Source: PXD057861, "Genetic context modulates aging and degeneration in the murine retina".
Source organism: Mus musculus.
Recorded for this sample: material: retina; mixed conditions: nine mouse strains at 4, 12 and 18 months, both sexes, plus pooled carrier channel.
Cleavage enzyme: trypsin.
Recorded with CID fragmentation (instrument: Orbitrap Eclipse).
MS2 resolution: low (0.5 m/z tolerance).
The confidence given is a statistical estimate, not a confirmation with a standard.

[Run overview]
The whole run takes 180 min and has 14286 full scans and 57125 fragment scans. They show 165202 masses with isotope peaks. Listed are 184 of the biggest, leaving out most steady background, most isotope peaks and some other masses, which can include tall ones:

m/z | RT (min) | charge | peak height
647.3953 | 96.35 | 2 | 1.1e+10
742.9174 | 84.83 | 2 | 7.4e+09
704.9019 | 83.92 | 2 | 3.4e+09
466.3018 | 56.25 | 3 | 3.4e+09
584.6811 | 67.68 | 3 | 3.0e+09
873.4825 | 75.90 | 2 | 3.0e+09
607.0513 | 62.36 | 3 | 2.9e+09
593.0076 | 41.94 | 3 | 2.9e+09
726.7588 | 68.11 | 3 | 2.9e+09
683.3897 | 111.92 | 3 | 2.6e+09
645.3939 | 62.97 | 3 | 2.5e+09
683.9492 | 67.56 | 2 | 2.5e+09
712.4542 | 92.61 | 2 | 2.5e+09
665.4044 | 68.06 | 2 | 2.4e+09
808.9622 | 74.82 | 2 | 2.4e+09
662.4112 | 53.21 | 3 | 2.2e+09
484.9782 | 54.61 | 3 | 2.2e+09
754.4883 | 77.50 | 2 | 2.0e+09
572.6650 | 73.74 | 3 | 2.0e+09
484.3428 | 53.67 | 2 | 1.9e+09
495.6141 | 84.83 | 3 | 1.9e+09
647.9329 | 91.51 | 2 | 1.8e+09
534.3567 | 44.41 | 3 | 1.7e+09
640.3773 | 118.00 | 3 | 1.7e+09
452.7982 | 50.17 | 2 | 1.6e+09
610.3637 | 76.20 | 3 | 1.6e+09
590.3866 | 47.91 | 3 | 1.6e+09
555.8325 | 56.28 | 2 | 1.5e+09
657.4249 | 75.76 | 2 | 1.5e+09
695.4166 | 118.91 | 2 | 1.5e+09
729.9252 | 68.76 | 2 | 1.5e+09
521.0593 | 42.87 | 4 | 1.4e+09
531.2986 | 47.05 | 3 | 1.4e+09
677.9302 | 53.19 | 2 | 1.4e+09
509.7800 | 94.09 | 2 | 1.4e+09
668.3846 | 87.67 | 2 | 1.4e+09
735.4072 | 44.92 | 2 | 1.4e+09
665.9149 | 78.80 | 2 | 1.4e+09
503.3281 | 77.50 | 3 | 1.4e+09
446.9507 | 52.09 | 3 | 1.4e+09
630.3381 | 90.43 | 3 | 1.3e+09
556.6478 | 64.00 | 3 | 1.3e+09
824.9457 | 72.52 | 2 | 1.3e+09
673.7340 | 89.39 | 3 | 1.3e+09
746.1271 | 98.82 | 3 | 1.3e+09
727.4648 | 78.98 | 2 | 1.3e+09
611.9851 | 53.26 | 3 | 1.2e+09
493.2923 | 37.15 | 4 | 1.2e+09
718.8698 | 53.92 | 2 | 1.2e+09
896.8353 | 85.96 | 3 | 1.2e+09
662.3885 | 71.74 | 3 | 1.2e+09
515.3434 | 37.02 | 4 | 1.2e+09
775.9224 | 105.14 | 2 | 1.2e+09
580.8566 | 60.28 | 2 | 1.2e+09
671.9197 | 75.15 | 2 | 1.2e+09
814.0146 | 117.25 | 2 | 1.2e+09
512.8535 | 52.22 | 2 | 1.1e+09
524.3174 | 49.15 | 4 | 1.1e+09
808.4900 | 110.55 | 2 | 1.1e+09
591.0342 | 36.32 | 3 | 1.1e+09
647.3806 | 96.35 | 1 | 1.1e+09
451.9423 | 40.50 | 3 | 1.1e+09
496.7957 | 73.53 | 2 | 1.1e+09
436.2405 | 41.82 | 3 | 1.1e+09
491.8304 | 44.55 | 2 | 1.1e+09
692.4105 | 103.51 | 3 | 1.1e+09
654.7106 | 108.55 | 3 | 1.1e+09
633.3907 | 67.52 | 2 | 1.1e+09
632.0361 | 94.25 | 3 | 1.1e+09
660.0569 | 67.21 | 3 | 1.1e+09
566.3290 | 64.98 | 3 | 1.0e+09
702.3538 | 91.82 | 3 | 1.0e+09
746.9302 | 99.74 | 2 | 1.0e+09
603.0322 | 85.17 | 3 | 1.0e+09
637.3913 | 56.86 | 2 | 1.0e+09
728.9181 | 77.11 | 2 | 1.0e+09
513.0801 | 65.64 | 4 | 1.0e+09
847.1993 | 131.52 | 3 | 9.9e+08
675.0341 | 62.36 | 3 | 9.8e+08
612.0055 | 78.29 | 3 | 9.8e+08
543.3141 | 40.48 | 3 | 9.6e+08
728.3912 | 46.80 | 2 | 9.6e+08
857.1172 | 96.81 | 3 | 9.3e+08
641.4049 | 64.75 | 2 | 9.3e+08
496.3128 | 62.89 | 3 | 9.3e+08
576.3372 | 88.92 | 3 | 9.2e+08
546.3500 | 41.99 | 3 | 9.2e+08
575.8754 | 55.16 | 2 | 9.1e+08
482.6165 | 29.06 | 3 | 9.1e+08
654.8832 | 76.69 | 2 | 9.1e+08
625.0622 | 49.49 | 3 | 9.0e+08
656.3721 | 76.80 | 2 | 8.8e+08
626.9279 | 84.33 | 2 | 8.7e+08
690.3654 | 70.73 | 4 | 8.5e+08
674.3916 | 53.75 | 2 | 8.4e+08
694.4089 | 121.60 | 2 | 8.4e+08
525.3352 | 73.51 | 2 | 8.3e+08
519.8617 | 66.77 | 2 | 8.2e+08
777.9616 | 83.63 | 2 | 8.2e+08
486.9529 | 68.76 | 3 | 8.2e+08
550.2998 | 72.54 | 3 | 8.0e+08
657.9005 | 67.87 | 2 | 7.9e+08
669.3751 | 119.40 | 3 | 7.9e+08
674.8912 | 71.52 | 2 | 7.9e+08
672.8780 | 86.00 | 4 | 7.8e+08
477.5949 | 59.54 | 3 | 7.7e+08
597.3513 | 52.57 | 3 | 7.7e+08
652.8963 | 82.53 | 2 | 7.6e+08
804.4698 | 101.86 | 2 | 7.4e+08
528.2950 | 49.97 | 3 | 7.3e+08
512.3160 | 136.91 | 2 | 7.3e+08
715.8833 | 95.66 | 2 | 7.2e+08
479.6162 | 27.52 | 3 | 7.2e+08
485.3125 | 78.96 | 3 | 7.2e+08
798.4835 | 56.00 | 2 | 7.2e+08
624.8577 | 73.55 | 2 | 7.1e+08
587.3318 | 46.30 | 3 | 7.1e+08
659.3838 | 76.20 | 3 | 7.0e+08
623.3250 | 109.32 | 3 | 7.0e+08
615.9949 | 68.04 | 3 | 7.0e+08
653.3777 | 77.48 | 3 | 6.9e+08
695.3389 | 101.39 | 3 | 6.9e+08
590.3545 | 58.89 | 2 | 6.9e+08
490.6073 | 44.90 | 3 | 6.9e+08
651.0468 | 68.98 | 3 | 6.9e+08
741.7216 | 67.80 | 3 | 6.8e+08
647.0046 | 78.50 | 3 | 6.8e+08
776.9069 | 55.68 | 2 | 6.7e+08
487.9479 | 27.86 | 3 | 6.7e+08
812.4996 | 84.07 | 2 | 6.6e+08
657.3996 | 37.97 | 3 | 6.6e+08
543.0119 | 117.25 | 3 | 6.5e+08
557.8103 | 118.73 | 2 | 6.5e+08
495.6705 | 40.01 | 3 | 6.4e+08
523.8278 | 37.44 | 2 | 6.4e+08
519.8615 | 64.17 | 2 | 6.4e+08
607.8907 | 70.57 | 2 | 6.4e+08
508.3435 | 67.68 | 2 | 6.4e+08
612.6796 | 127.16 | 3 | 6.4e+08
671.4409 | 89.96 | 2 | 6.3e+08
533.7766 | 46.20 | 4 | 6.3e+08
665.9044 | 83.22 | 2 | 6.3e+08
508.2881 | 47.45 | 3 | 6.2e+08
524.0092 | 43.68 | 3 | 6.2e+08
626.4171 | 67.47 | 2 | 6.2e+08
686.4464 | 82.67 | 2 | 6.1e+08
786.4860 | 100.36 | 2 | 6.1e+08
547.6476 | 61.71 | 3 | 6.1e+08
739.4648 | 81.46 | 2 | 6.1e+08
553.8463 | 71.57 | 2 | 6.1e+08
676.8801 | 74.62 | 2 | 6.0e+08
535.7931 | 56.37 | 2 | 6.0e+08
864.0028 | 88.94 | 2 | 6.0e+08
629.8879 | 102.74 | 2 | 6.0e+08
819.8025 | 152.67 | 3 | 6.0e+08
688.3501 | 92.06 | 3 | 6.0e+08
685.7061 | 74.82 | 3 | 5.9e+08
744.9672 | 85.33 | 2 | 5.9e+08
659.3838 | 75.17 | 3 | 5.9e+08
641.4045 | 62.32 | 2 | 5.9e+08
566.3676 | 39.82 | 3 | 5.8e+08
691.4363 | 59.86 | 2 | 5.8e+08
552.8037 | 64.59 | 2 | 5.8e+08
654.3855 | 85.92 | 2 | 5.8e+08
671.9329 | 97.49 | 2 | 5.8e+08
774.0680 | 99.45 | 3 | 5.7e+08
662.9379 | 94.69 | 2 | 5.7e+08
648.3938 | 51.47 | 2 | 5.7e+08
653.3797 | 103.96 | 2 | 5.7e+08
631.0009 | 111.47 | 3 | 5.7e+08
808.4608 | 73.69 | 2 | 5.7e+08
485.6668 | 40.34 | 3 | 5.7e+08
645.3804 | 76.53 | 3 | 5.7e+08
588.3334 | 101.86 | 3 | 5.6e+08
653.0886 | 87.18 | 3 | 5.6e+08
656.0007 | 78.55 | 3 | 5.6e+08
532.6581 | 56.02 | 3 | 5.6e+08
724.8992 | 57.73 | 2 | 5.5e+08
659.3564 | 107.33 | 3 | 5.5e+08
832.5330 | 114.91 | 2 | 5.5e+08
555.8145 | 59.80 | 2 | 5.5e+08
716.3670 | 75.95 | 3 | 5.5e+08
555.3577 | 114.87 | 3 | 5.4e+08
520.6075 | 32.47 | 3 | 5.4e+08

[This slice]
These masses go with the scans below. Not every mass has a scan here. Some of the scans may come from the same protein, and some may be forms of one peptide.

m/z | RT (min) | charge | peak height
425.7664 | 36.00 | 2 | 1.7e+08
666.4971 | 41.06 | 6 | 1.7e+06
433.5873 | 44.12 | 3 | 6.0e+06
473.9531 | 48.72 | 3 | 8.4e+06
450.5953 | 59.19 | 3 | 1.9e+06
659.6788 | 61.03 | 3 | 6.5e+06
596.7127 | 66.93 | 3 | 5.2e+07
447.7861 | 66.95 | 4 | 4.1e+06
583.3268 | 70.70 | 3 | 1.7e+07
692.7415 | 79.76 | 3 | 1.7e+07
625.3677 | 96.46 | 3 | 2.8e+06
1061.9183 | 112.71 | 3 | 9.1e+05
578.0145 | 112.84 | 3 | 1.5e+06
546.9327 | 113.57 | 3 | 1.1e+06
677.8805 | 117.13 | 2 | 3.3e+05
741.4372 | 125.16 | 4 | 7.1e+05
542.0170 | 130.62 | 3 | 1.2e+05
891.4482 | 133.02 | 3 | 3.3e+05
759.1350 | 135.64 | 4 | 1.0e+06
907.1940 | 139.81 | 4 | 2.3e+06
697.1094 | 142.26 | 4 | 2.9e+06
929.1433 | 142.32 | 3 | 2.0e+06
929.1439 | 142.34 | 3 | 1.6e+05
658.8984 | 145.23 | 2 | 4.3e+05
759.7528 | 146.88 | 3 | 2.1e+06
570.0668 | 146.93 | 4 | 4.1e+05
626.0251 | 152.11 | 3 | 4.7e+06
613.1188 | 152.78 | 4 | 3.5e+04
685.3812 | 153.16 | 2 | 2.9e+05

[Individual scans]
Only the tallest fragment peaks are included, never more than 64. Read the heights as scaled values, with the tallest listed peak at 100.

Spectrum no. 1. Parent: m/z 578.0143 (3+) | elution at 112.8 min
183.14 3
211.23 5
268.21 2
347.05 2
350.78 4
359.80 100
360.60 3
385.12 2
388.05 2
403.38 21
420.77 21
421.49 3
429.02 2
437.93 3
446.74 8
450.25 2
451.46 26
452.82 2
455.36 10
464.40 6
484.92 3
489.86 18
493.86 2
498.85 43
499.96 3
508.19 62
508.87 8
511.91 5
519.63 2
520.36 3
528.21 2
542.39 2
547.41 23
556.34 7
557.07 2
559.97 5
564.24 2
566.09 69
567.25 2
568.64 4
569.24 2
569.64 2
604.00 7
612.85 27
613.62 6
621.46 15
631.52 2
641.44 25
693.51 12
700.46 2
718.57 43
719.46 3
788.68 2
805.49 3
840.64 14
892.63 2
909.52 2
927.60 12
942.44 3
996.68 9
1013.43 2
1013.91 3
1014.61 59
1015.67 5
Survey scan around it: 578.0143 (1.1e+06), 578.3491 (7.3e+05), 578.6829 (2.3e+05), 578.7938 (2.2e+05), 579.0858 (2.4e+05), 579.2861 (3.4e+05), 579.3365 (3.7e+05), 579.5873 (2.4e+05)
Annotated peaks: 451.46: y1 +K[TMTpro], 621.46: y3 +LG, 718.57: y4 +P, 359.80: y4^2, 805.49: y5 +S, 403.38: y5^2, 892.63: y6 +S, 446.74: y6^2, 520.36: y7^2 +F, 693.51: b3 +[TMTpro]-FQL, 840.64: b4 +F, 420.77: b4^2, 927.60: b5 +S, 464.40: b5^2, 1014.61: b6 +S, 508.19: b6^2, 556.34: b7^2 +P, 612.85: b8^2 +L, 455.36: b5-18^2, 996.68: b6-18, 498.85: b6-18^2, 547.41: b7-18^2, 604.00: b8-18^2, 719.46: y4 iso1, 1015.67: b6 iso1
Peptide candidates:
#1 [TMTpro]-FQLFSSPLGK[TMTpro] (0.99)
From: Serotransferrin (Tf, Q921I1)

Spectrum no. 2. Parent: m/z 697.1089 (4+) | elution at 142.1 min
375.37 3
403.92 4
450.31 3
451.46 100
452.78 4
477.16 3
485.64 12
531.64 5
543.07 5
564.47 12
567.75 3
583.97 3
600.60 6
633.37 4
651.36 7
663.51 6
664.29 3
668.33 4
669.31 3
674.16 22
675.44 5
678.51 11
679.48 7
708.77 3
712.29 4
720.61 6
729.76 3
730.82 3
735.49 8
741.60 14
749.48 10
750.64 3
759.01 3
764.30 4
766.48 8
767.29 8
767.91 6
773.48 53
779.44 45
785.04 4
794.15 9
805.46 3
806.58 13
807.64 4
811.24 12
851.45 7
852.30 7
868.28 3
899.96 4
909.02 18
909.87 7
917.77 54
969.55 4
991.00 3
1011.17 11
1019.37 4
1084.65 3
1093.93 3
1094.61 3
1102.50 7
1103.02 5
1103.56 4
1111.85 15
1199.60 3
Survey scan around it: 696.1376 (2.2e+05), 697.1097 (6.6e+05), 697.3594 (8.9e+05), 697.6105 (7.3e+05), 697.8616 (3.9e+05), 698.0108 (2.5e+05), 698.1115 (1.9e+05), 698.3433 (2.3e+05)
Annotated peaks: 451.46: y1 +K[TMTpro], 564.47: y2 +L, 766.48: y4 +DS, 720.61: y9^2, 794.15: y10^2 +F, 851.45: y11^2 +D, 909.02: y12^2 +D, 678.51: b3 +[TMTpro]-LLF, 806.58: b5 +AG, 969.55: b6 +Y, 485.64: b6^2, 1084.65: b7 +D, 1199.60: b8 +D, 674.16: b9^2 +F, 811.24: b11^2 +NC[Carbamidomethyl], 917.77: b13^2 +NV, 1111.85: b16^2 +WDS, 749.48: b4 or y4-17, 807.64: b5 iso1
Peptide candidates:
#1 [TMTpro]-LLFAGYDDFNC[Carbamidomethyl]NVWDSLK[TMTpro] (0.99)
From: Guanine nucleotide-binding protein G(I)/G(S)/G(T) subunit beta-3 (Gnb3, Q61011)

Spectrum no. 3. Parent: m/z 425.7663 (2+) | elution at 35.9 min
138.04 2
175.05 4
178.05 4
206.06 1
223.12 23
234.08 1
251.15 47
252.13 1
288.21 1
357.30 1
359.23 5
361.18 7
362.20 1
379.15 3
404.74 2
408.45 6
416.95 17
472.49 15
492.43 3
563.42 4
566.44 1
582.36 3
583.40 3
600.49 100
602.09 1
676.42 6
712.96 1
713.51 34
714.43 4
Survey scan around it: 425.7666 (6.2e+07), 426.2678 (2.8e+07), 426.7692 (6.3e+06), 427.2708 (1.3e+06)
Annotated peaks: none made
Peptide candidates: no reliable match

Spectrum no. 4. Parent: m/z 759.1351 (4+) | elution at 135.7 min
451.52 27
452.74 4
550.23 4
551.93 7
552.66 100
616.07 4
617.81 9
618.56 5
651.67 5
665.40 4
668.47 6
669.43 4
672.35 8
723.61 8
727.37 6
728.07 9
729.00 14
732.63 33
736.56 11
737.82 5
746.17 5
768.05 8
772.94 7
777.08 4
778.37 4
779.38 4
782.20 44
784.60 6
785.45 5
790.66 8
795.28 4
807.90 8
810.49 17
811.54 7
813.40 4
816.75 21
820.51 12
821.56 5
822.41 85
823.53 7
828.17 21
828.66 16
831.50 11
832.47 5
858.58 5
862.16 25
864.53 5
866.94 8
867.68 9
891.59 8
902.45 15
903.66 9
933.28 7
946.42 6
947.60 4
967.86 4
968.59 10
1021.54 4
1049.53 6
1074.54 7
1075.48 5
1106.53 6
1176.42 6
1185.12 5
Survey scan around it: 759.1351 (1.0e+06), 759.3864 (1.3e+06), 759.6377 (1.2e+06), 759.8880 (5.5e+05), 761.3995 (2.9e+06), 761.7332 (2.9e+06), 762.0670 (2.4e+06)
Annotated peaks: 451.52: y1 +K[TMTpro], 552.66: y2 +T, 736.56: y11^2, 668.47: b3 +[TMTpro]-TDF, 831.50: b4 +Y, 1074.54: b6 +DQ, 732.63: b9^2 +C[Carbamidomethyl]ND, 782.20: b10^2 +V, 810.49: b11^2 +G, 832.47: b4 iso1, 1075.48: b6 iso1
Peptide candidates:
#1 [TMTpro]-TDFYDQC[Carbamidomethyl]NDVGLMAYLGTITK[TMTpro] (0.99)
From: COP9 signalosome complex subunit 6 (Cops6, O88545)

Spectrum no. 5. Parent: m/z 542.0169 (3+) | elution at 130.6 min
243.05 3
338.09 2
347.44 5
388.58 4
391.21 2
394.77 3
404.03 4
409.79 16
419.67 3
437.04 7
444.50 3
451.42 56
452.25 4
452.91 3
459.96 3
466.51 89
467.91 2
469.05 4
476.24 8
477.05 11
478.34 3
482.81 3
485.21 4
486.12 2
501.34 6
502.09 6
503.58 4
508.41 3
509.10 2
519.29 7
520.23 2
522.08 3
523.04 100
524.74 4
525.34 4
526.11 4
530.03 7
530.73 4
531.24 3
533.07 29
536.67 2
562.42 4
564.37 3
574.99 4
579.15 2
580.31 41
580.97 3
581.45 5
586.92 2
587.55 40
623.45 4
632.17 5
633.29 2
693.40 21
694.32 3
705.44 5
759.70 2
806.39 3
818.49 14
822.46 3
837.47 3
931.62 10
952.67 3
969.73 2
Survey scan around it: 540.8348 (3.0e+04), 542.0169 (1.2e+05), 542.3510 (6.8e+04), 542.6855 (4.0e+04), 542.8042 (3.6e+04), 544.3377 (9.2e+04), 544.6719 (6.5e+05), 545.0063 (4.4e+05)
Annotated peaks: 451.42: y1 +K[TMTpro], 580.31: y2 +E, 693.40: y3 +L, 705.44: b4, 818.49: b5 +L, 409.79: b5^2, 931.62: b6 +I, 466.51: b6^2, 523.04: b7^2 +L, 587.55: b8^2 +E, 452.25: y1 iso1, 694.32: y3 iso1
Peptide candidates:
#1 [TMTpro]-GLVMLILEK[TMTpro] (0.99)
From: RAD50-interacting protein 1 (Rint1, Q8BZ36)

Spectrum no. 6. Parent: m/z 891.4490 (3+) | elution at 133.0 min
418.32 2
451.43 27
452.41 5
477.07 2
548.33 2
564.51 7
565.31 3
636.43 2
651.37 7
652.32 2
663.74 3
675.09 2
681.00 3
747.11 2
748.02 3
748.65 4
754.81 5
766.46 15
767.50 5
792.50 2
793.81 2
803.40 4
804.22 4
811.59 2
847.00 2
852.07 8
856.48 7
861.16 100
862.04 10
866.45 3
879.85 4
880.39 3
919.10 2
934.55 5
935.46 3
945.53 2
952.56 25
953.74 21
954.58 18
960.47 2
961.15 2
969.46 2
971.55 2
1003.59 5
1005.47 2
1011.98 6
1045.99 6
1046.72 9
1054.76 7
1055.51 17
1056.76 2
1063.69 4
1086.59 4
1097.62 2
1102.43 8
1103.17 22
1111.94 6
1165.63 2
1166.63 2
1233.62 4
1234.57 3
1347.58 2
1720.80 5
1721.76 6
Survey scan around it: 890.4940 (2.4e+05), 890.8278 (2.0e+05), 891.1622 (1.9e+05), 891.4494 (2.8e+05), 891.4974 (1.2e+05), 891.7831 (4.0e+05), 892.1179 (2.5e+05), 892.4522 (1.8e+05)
Relative to scan 2, the neutral mass is about 113.08 Da lighter. Shared peaks include scan 2's y1, y2 and y4. Moved by the same mass, divided by the ion's charge: that scan's b6 to 856.48 (b5 here), b7 to 971.55 (b6 here), b8 to 1086.59 (b7 here), b13^2 to 861.16 (b12^2 here).
Annotated peaks: 451.43: y1 +K[TMTpro], 564.51: y2 +L, 651.37: y3 +S, 766.46: y4 +D, 952.56: y5 +W, 1165.63: y7 +NV, 418.32: b1 +[TMTpro]-L, 636.43: b3 +FA, 856.48: b5 +GY, 971.55: b6 +D, 1086.59: b7 +D, 1233.62: b8 +F, 1347.58: b9 +N, 1720.80: b12 +C[Carbamidomethyl]NV, 861.16: b12^2, 934.55: y5-18, 1102.43: b16-18^2, 452.41: y1 iso1, 652.32: y3 iso1, 767.50: y4 iso1, 935.46: y5-18 iso1, 1166.63: y7 iso1, 1234.57: b8 iso1, 1721.76: b12 iso1
Peptide candidates:
#1 [TMTpro]-LFAGYDDFNC[Carbamidomethyl]NVWDSLK[TMTpro] (0.99)
From: Guanine nucleotide-binding protein G(I)/G(S)/G(T) subunit beta-3 (Gnb3, Q61011)

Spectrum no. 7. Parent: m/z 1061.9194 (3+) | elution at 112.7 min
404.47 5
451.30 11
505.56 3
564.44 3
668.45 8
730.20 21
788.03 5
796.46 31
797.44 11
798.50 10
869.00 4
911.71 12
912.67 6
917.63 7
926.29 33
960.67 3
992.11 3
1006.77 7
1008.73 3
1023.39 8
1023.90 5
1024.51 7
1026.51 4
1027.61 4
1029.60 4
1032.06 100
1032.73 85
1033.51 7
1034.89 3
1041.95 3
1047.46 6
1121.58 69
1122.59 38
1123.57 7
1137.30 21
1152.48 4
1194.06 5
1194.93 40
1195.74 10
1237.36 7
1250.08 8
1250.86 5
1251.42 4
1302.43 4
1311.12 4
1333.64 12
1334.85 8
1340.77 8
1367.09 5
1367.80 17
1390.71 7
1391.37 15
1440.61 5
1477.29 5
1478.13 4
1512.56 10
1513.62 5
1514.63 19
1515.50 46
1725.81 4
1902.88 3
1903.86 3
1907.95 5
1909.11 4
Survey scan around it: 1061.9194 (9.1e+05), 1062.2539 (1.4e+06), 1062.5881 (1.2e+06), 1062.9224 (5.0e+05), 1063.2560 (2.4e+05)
Annotated peaks: 451.30: y1 +K[TMTpro], 564.44: y2 +I, 798.50: y4 +SF, 911.71: y5 +L, 1026.51: y6 +D, 730.20: y7^2 +K[TMTpro], 869.00: y9^2 +YD, 926.29: y10^2 +N, 1032.06: y12^2 +PD, 1194.93: y15^2 +PLD, 1390.71: y18^2 +TYQ, 668.45: b3 +[TMTpro]-VTY, 796.46: b4 +Q, 1121.58: b7 +PLD, 1333.64: b9 +PD, 1725.81: b12 +NYD, 1237.36: b16^2, 1137.30: b14^2 or y14-18^2, 797.44: b4 iso1, 912.67: y5 iso1, 1122.59: b7 iso1
Peptide candidates:
#1 [TMTpro]-VTYQPLDPDNYDK[TMTpro]DLSFIK[TMTpro] (0.99)
From: 6-phosphofructo-2-kinase/fructose-2,6-bisphosphatase 2 (Pfkfb2, P70265)

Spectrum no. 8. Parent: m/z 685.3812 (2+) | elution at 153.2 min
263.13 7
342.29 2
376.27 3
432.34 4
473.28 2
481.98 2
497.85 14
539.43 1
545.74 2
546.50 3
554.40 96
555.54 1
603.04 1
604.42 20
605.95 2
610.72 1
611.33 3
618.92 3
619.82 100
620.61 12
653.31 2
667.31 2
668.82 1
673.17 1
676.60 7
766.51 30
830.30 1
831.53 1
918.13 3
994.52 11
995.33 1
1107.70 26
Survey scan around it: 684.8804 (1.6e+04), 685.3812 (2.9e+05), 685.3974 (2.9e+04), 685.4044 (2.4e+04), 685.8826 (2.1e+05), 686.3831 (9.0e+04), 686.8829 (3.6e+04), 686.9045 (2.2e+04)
Annotated peaks: 263.13: y2 +ML, 376.27: y3 +L, 604.42: y5 +PM, 766.51: b4, 994.52: b6 +PM, 1107.70: b7 +L, 676.60: p-18^2, 995.33: b6 iso1
Peptide candidates:
#1 [TMTpro]-SFNLPMLML (0.99)
From: Histone deacetylase 1 (Hdac1, O09106)

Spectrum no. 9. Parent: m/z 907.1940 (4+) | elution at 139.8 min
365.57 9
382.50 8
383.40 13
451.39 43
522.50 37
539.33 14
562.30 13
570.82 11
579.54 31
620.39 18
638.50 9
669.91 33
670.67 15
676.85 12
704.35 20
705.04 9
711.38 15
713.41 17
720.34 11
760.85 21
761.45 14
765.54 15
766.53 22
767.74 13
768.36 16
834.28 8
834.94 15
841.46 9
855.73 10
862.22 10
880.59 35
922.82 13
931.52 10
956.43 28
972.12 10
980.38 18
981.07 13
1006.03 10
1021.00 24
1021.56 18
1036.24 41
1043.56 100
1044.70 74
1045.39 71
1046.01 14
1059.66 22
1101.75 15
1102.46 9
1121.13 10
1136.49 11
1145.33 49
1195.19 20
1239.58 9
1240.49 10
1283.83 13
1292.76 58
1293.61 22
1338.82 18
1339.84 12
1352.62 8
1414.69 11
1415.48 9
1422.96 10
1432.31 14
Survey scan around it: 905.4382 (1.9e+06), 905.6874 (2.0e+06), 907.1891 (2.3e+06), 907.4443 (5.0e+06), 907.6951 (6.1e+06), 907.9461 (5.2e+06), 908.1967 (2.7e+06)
Annotated peaks: none made
Peptide candidates: no peptide assigned

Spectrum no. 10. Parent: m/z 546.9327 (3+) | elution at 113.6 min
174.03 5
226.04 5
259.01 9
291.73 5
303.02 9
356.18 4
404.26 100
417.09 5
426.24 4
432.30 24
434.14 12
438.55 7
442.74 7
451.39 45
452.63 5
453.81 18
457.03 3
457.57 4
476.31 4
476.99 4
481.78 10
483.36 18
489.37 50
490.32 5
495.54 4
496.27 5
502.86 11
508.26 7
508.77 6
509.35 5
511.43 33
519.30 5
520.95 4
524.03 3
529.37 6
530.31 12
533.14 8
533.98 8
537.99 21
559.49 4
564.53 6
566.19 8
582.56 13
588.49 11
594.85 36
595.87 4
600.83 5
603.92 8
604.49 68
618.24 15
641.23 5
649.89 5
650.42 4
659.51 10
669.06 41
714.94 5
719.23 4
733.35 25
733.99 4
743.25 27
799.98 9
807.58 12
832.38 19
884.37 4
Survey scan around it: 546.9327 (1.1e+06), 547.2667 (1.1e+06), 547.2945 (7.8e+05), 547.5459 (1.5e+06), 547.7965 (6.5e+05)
Annotated peaks: 451.39: y1 +K[TMTpro], 582.56: y2 +M, 291.73: y2^2, 807.58: y4 +PQ, 453.81: y5^2 +V, 511.43: y6^2 +D, 604.49: y7^2 +W, 669.06: y8^2 +E, 432.30: b3 +[Acetyl]-MEE, 618.24: b4 +W, 733.35: b5 +D, 832.38: b6 +V, 529.37: b8^2 +PQ, 594.85: b9^2 +M, 404.26: a3
Peptide candidates:
#1 [Acetyl]-MEEWDVPQMK[TMTpro] (0.99)
From: Guanine nucleotide-binding protein G(I)/G(S)/G(O) subunit gamma-13 (Gng13, Q9JMF3)

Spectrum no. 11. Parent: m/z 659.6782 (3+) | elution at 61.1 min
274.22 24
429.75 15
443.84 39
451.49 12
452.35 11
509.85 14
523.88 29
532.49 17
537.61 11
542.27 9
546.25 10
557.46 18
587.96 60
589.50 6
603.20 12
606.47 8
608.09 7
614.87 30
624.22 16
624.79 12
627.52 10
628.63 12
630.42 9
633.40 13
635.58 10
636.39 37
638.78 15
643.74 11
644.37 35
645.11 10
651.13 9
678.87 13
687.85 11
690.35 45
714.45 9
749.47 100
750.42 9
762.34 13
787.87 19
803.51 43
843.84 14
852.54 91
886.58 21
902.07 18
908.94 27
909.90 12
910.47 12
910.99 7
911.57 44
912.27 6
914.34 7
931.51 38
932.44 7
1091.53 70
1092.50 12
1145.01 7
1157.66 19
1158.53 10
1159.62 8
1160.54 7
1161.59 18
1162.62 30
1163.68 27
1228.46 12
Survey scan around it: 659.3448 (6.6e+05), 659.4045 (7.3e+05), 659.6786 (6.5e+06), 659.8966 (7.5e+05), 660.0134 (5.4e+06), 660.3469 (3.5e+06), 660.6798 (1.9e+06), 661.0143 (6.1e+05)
Annotated peaks: 274.22: y2 +VR, 603.20: y5 +AEE, 690.35: y6 +S, 803.51: y7 +L, 931.51: y8 +Q, 1091.53: y9 +C[Carbamidomethyl], 546.25: y9^2, 1228.46: y10 +H, 614.87: y10^2, 636.39: b3 +[TMTpro]-TMV, 749.47: b4 +L, 886.58: b5 +H, 443.84: b5^2, 523.88: b6^2 +C[Carbamidomethyl], 587.96: b7^2 +Q, 644.37: b8^2 +L, 687.85: b9^2 +S, 787.87: b11^2 +AE, 852.54: b12^2 +E, 902.07: b13^2 +V, 635.58: b8-18^2, 678.87: b9-18^2, 714.45: b10-18^2, 750.42: b4 iso1, 932.44: y8 iso1, 1092.50: y9 iso1
Peptide candidates:
#1 [TMTpro]-TMVLHC[Carbamidomethyl]QLSAEEVR (0.99)
From: Phospholipid transfer protein C2CD2L (C2cd2l, Q80X80)

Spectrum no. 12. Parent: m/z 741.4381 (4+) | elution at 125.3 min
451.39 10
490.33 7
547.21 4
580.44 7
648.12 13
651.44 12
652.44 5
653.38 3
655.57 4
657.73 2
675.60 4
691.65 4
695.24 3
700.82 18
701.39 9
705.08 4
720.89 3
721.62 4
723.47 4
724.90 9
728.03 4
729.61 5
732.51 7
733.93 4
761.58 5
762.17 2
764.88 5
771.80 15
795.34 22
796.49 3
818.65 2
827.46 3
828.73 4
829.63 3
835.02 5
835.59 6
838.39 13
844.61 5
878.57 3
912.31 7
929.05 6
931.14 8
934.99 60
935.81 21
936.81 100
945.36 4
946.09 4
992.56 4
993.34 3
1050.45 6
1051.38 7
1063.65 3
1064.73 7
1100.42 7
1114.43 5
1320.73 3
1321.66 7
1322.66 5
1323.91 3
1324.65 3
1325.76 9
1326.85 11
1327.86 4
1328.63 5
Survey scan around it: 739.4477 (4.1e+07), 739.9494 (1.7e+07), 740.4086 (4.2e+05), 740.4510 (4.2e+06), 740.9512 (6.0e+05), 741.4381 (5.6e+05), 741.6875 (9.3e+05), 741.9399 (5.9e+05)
Annotated peaks: none made
Peptide candidates: none found

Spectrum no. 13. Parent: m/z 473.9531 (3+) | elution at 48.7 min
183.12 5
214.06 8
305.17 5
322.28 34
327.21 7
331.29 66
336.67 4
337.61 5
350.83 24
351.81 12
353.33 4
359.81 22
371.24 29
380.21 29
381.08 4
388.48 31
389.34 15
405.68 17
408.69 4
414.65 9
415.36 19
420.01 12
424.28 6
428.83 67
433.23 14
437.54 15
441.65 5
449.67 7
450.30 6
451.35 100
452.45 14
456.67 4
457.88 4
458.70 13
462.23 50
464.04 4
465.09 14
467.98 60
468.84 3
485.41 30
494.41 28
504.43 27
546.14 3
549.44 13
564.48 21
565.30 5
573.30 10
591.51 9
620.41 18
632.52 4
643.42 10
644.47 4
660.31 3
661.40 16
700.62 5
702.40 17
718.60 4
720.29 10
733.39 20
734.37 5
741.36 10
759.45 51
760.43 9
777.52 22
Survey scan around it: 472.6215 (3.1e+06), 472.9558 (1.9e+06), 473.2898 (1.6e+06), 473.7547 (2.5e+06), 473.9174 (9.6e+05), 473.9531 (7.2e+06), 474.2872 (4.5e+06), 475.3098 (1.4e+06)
Annotated peaks: 451.35: y1 +K[TMTpro], 564.48: y2 +L, 661.40: y3 +P, 331.29: y3^2, 759.45: b4, 428.83: b5^2 +P, 643.42: y3-18, 420.01: b5-18^2, 380.21: b4^2 or y4^2, 467.98: p-18^3, 452.45: y1 iso1, 565.30: y2 iso1, 760.43: b4 iso1
Peptide candidates:
#1 [TMTpro]-ENNPPLK[TMTpro] (0.95)
From: Sororin (Cdca5, Q9CPY3)

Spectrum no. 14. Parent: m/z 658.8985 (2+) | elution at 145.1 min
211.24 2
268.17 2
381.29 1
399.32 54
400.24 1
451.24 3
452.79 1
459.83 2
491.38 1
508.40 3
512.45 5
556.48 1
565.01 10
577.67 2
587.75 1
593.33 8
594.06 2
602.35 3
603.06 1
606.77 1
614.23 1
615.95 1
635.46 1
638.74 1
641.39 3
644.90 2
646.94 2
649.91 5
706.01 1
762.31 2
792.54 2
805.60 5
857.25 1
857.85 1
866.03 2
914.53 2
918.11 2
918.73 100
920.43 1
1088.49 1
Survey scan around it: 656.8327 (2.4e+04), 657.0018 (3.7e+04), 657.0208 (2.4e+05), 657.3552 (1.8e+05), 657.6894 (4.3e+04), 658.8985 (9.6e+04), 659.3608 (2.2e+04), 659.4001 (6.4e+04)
Annotated peaks: 399.32: y4, 512.45: y5 +I, 805.60: b5, 918.73: b6 +I, 593.33: y6-18 or b9^2, 649.91: p-18^2, 400.24: y4 iso1
Peptide candidates:
#1 [TMTpro]-SAGWVIPIGL (0.75)
From: Serotransferrin (Tf, Q921I1), if the peptide is right

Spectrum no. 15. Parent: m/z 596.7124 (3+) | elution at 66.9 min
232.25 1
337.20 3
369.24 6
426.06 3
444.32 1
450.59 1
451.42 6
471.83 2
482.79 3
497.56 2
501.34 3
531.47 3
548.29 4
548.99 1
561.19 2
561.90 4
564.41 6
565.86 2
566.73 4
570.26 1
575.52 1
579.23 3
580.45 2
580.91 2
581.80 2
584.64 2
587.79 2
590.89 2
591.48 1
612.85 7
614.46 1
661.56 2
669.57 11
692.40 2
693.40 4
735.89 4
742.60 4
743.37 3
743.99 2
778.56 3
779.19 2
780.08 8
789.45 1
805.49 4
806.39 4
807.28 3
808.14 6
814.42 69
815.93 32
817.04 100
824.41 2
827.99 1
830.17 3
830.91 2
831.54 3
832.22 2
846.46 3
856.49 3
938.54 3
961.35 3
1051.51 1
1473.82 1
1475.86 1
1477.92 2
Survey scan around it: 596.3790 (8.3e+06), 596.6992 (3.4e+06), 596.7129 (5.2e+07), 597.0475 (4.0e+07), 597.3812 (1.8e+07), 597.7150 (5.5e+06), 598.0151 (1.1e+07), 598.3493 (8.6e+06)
Annotated peaks: 451.42: y1 +K[TMTpro], 564.41: y2 +L, 693.40: y3 +E, 938.54: y5 +NM, 369.24: b1^2 +[TMTpro]-K[TMTpro], 426.06: b2^2 +I, 482.79: b3^2 +N, 548.29: b4^2 +M, 612.85: b5^2 +E, 669.57: b6^2 +L, 590.89: p-18^3
Peptide candidates:
#1 [TMTpro]-K[TMTpro]INMELK[TMTpro] (0.90)
From: Acidic leucine-rich nuclear phosphoprotein 32 family member E (Anp32e, P97822) (or a close relative)

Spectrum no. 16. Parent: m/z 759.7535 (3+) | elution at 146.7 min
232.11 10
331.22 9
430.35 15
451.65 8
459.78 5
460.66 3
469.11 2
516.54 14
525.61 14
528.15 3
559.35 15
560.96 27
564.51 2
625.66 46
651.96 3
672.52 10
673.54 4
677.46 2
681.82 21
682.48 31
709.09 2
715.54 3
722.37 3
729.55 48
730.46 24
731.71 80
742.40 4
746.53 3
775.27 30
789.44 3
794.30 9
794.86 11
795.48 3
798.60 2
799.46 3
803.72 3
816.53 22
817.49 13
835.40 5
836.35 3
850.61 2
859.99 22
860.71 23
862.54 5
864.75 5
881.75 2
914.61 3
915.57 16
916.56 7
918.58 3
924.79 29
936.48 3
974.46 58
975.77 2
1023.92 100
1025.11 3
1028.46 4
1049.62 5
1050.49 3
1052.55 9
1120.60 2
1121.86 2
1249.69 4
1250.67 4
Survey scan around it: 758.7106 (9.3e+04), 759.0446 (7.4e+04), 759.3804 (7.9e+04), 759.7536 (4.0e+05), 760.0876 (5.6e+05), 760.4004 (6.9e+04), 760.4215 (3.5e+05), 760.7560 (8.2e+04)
Annotated peaks: 232.11: y2 +GR, 331.22: y3 +V, 430.35: y4 +V, 559.35: y5 +E, 672.52: y6 +L, 729.55: y7 +G, 816.53: y8 +S, 915.57: y9 +V, 722.37: b4, 835.40: b5 +I, 936.48: b6 +T, 1049.62: b7 +L, 525.61: b7^2, 1120.60: b8 +A, 560.96: b8^2, 1249.69: b9 +E, 625.66: b9^2, 681.82: b10^2 +L, 731.71: b11^2 +V, 775.27: b12^2 +S, 803.72: b13^2 +G, 859.99: b14^2 +L, 924.79: b15^2 +E, 974.46: b16^2 +V, 1023.92: b17^2 +V, 1052.55: b18^2 +G, 798.60: y8-18, 799.46: y8-17, 862.54: y17-18^2, 918.58: b6-18, 673.54: y6 iso1, 730.46: y7 iso1, 836.35: b5 iso1, 916.56: y9 iso1, 1050.49: b7 iso1
Peptide candidates:
#1 [TMTpro]-AC[Carbamidomethyl]ADITLAELVSGLEVVGR (0.99)
From: Guanine nucleotide-binding protein G(I)/G(S)/G(T) subunit beta-3 (Gnb3, Q61011)

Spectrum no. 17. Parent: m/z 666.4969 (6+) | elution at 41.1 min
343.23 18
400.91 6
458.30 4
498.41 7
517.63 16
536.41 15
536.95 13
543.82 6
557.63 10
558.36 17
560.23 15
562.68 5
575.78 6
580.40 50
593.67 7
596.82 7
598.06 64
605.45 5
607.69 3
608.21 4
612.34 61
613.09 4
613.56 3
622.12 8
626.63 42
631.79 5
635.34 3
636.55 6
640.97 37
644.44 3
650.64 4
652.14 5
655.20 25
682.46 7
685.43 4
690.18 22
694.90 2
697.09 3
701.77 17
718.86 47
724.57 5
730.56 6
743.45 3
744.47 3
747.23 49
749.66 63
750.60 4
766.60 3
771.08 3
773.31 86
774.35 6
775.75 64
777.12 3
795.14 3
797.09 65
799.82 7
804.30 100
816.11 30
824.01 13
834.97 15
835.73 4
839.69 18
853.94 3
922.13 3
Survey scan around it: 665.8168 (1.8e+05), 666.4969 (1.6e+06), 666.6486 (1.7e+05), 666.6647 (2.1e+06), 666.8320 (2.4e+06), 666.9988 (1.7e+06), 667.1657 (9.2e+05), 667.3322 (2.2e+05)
Annotated peaks: 685.43: y3 +PHK[TMTpro], 343.23: y3^2, 690.18: y9^2, 839.69: y14^2, 598.06: b5^2, 749.66: b19^3, 773.31: b20^3 +A, 797.09: b21^3 +A, 816.11: b22^3 +G, 834.97: b23^3 +G, 701.77: b17^3 or y21-18^3
Peptide candidates:
#1 [TMTpro]-LK[TMTpro]TENAGDQHGGGGGGGSGAAGGGGGENYDDPHK[TMTpro] (0.90)
From: Heterogeneous nuclear ribonucleoprotein L (Hnrnpl, Q8R081)

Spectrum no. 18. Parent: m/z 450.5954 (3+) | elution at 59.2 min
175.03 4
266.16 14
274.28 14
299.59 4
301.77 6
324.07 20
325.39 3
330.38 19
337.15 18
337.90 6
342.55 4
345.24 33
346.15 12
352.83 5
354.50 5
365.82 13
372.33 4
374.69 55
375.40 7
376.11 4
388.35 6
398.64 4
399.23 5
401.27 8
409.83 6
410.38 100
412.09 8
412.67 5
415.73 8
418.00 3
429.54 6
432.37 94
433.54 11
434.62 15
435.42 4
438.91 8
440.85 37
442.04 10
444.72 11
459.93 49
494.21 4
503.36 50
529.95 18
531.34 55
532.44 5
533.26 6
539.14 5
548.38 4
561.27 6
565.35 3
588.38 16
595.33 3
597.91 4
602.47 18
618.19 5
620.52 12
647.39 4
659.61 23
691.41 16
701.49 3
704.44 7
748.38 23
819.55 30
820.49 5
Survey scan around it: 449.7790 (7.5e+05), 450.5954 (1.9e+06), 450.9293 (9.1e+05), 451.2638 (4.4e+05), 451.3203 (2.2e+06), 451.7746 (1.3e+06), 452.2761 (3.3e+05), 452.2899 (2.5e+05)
Annotated peaks: 274.28: y2 +VR, 345.24: y3 +A, 432.37: y4 +S, 531.34: y5 +V, 266.16: y5^2, 602.47: y6 +A, 301.77: y6^2, 659.61: y7 +G, 330.38: y7^2, 620.52: b3 +[TMTpro]-DLS, 691.41: b4 +A, 748.38: b5 +G, 374.69: b5^2, 819.55: b6 +A, 410.38: b6^2, 459.93: b7^2 +V, 503.36: b8^2 +S, 588.38: b10^2 +AV, 529.95: b9-18^2, 365.82: y8^2 or b5-18^2, 444.72: p-18^3, 433.54: y4 iso1, 532.44: y5 iso1, 820.49: b6 iso1
Peptide candidates:
#1 [TMTpro]-DLSAGAVSAVR (0.99)
From: Isoaspartyl peptidase/L-asparaginase (Asrgl1, Q8C0M9)

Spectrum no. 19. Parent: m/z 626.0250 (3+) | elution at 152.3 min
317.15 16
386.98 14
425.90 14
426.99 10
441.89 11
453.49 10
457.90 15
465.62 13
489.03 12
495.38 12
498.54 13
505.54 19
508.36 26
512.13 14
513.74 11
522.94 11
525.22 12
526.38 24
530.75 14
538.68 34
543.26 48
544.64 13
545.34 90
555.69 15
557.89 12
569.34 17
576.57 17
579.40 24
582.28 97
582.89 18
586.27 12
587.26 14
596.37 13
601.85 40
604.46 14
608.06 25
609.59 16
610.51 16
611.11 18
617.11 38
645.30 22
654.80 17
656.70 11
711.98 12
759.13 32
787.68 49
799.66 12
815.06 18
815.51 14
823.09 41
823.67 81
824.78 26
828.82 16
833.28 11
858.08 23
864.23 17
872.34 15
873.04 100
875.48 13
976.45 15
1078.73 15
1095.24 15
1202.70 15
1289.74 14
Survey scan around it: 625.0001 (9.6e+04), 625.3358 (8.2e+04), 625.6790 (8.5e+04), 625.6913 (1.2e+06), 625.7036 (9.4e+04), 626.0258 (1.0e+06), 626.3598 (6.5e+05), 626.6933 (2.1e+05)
Annotated peaks: 587.26: y6, 787.68: y8 +IS, 976.45: b6, 545.34: b7^2 +I, 1202.70: b8 +I, 601.85: b8^2, 1289.74: b9 +S, 645.30: b9^2, 759.13: b12^2 +GGL, 823.67: b13^2 +E, 873.04: b14^2 +V, 569.34: y6-18
Peptide candidates:
#1 [TMTpro]-LELSDNIISGGLEVL (0.90)
From: Acidic leucine-rich nuclear phosphoprotein 32 family member E (Anp32e, P97822)

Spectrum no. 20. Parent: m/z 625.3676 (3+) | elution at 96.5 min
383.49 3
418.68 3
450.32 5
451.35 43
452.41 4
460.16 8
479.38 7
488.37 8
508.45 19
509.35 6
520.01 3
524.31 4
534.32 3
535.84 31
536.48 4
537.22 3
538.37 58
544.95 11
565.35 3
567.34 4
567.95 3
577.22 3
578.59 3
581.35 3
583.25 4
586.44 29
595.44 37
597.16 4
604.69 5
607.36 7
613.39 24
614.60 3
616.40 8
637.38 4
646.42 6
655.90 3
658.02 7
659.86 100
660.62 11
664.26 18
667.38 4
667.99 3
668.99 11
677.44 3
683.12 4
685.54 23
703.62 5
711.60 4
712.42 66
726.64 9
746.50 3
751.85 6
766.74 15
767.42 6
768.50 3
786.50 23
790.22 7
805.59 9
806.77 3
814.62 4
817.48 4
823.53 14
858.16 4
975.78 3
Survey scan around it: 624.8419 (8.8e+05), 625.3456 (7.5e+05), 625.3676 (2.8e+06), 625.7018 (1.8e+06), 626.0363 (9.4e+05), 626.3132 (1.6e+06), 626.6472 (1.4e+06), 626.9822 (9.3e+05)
Annotated peaks: 451.35: y1 +K[TMTpro], 538.37: y2 +S, 685.54: y3 +F, 786.50: y4 +T, 746.50: b5, 817.48: b6 +A, 544.95: b9^2 +GTL, 595.44: b10^2 +T, 668.99: b11^2 +F, 712.42: b12^2 +S, 535.84: b9-18^2, 586.44: b10-18^2, 659.86: b11-18^2, 452.41: y1 iso1
Peptide candidates:
#1 [TMTpro]-GAAELAGTLTFSK[TMTpro] (0.99)
From: Zinc finger protein 385A (Znf385a, Q8VD12)

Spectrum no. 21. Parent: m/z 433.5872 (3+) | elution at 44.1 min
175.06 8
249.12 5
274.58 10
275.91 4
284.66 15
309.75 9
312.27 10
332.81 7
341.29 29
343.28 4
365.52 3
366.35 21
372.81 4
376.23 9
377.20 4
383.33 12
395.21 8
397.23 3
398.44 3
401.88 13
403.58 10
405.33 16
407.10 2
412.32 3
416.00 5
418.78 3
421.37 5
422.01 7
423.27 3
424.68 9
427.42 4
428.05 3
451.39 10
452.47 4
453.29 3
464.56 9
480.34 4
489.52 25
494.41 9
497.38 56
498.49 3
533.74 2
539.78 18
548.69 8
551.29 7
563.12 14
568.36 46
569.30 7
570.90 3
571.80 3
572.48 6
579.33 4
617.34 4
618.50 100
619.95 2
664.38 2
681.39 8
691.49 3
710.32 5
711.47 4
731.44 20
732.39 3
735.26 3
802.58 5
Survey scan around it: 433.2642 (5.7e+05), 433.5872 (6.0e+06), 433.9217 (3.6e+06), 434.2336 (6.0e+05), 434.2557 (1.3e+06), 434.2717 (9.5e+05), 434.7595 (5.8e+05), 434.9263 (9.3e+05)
Annotated peaks: 175.06: y1 +R, 312.27: y2 +H, 383.33: y3 +A, 497.38: y4 +N, 568.36: y5 +A, 284.66: y5^2, 681.39: y6 +I, 341.29: y6^2, 376.23: b1 +[TMTpro]-A, 489.52: b2 +L, 618.50: b3 +E, 731.44: b4 +I, 802.58: b5 +A, 401.88: b5^2, 494.41: b7^2 +NA, 563.12: b8^2 +H, 366.35: b4^2 or y3-17, 498.49: y4 iso1, 569.30: y5 iso1, 732.39: b4 iso1
Peptide candidates:
#1 [TMTpro]-ALEIANAHR (0.99)
From: 60 kDa heat shock protein, mitochondrial (Hspd1, P63038)

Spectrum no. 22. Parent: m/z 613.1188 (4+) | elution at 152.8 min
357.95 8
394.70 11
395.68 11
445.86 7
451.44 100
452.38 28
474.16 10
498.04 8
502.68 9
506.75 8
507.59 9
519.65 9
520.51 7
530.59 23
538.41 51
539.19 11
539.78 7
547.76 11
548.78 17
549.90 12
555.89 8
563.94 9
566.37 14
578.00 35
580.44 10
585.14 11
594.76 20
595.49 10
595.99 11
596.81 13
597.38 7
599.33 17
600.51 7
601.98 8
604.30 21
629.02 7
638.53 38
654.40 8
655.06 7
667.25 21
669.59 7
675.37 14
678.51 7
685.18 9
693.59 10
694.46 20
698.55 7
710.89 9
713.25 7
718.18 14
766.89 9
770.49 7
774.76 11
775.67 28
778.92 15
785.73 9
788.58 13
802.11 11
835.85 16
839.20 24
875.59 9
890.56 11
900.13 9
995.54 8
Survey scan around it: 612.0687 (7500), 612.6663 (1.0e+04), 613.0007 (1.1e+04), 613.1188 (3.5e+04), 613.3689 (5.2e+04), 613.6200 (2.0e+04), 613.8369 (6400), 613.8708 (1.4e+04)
Annotated peaks: 451.44: y1 +K[TMTpro], 538.41: y2 +S, 604.30: b3 +[TMTpro]-EIG, 675.37: b4 +A, 788.58: b5 +I, 778.92: b13^2, 835.85: b14^2 +L, 900.13: b15^2 +E, 875.59: y5-18, 452.38: y1 iso1
Peptide candidates:
#1 [TMTpro]-EIGAILQNAGTAILELSK[TMTpro] (0.99)
From: Mediator of RNA polymerase II transcription subunit 11 (Med11, Q9D8C6)

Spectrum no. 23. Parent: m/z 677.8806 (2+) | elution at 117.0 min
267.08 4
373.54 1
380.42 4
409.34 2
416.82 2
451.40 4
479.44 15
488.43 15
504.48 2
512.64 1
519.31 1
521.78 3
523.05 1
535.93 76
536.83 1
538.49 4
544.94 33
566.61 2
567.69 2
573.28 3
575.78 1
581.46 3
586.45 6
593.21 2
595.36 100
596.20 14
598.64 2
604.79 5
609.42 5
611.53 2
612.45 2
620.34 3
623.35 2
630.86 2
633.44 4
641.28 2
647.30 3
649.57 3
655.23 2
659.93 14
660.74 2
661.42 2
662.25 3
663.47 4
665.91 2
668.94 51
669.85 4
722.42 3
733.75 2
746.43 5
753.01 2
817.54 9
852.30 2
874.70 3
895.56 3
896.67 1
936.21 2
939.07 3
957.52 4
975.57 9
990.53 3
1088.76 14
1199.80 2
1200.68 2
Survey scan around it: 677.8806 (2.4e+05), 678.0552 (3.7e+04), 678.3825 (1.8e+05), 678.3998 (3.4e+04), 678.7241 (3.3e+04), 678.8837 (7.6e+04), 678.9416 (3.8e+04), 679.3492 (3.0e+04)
Compared with scan 20, the neutral mass is about 519.33 Da lighter. Recurring here: that scan's b5 and b6. Shifted by that mass: scan 20's y4 to 267.08 (y2 here).
Annotated peaks: 267.08: y2 +TF, 380.42: y3 +L, 538.49: y5 +GT, 609.42: y6 +A, 722.42: y7 +L, 633.44: b4, 746.43: b5 +L, 817.54: b6 +A, 874.70: b7 +G, 975.57: b8 +T, 1088.76: b9 +L, 957.52: b8-18, 668.94: p-18^2
Peptide candidates:
#1 [TMTpro]-GAAELAGTLTF (0.99)
From: Zinc finger protein 385A (Znf385a, Q8VD12)

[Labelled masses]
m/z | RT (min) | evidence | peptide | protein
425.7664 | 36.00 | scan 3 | unknown | -
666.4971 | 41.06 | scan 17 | [TMTpro]-LK[TMTpro]TENAGDQHGGGGGGGSGAAGGGGGENYDDPHK[TMTpro] | Hnrnpl
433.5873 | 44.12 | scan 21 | [TMTpro]-ALEIANAHR | Hspd1
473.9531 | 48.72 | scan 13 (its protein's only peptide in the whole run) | [TMTpro]-ENNPPLK[TMTpro] | Cdca5 (rests on one peptide)
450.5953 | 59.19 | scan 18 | [TMTpro]-DLSAGAVSAVR | Asrgl1
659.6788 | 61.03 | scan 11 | [TMTpro]-TMVLHC[Carbamidomethyl]QLSAEEVR | C2cd2l
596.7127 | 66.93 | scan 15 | [TMTpro]-K[TMTpro]INMELK[TMTpro] | Anp32e (or a close relative)
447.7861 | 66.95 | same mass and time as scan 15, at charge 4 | [TMTpro]-K[TMTpro]INMELK[TMTpro] | Anp32e (or a close relative)
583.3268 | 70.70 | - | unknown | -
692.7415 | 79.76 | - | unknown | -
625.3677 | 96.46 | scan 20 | [TMTpro]-GAAELAGTLTFSK[TMTpro] | Znf385a
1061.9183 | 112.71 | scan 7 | [TMTpro]-VTYQPLDPDNYDK[TMTpro]DLSFIK[TMTpro] | Pfkfb2
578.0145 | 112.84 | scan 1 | [TMTpro]-FQLFSSPLGK[TMTpro] | Tf
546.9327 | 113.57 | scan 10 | [Acetyl]-MEEWDVPQMK[TMTpro] | Gng13
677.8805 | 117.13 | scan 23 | [TMTpro]-GAAELAGTLTF | Znf385a
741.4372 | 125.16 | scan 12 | unknown | -
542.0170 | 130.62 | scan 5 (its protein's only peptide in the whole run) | [TMTpro]-GLVMLILEK[TMTpro] | Rint1 (rests on one peptide)
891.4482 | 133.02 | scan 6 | [TMTpro]-LFAGYDDFNC[Carbamidomethyl]NVWDSLK[TMTpro] | Gnb3
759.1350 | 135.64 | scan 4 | [TMTpro]-TDFYDQC[Carbamidomethyl]NDVGLMAYLGTITK[TMTpro] | Cops6
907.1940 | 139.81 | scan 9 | unknown | -
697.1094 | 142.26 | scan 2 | [TMTpro]-LLFAGYDDFNC[Carbamidomethyl]NVWDSLK[TMTpro] | Gnb3
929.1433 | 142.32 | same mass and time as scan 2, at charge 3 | [TMTpro]-LLFAGYDDFNC[Carbamidomethyl]NVWDSLK[TMTpro] | Gnb3
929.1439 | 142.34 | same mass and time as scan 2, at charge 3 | [TMTpro]-LLFAGYDDFNC[Carbamidomethyl]NVWDSLK[TMTpro] | Gnb3
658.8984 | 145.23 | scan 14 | [TMTpro]-SAGWVIPIGL (uncertain) | Tf, if the peptide is right
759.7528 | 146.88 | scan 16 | [TMTpro]-AC[Carbamidomethyl]ADITLAELVSGLEVVGR | Gnb3
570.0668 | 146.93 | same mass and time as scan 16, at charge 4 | [TMTpro]-AC[Carbamidomethyl]ADITLAELVSGLEVVGR | Gnb3
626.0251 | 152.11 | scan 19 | [TMTpro]-LELSDNIISGGLEVL | Anp32e
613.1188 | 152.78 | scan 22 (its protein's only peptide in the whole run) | [TMTpro]-EIGAILQNAGTAILELSK[TMTpro] | Med11 (rests on one peptide)
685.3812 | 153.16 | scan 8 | [TMTpro]-SFNLPMLML | Hdac1

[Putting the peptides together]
- Scans 2, 6 and 16: 3 peptides of Guanine nucleotide-binding protein G(I)/G(S)/G(T) subunit beta-3 (Gnb3, Q61011). These scans cover residues 24-42 and 284-301 of its 340 residues.
- Scans 15 and 19: 2 peptides of Acidic leucine-rich nuclear phosphoprotein 32 family member E (Anp32e, P97822). These scans cover residues 6-12 and 69-83 of its 260 residues. 1 of the peptides could also come from a close relative.
- Scans 20 and 23: 2 peptides of Zinc finger protein 385A (Znf385a, Q8VD12). These scans cover residues 305-317 of its 386 residues.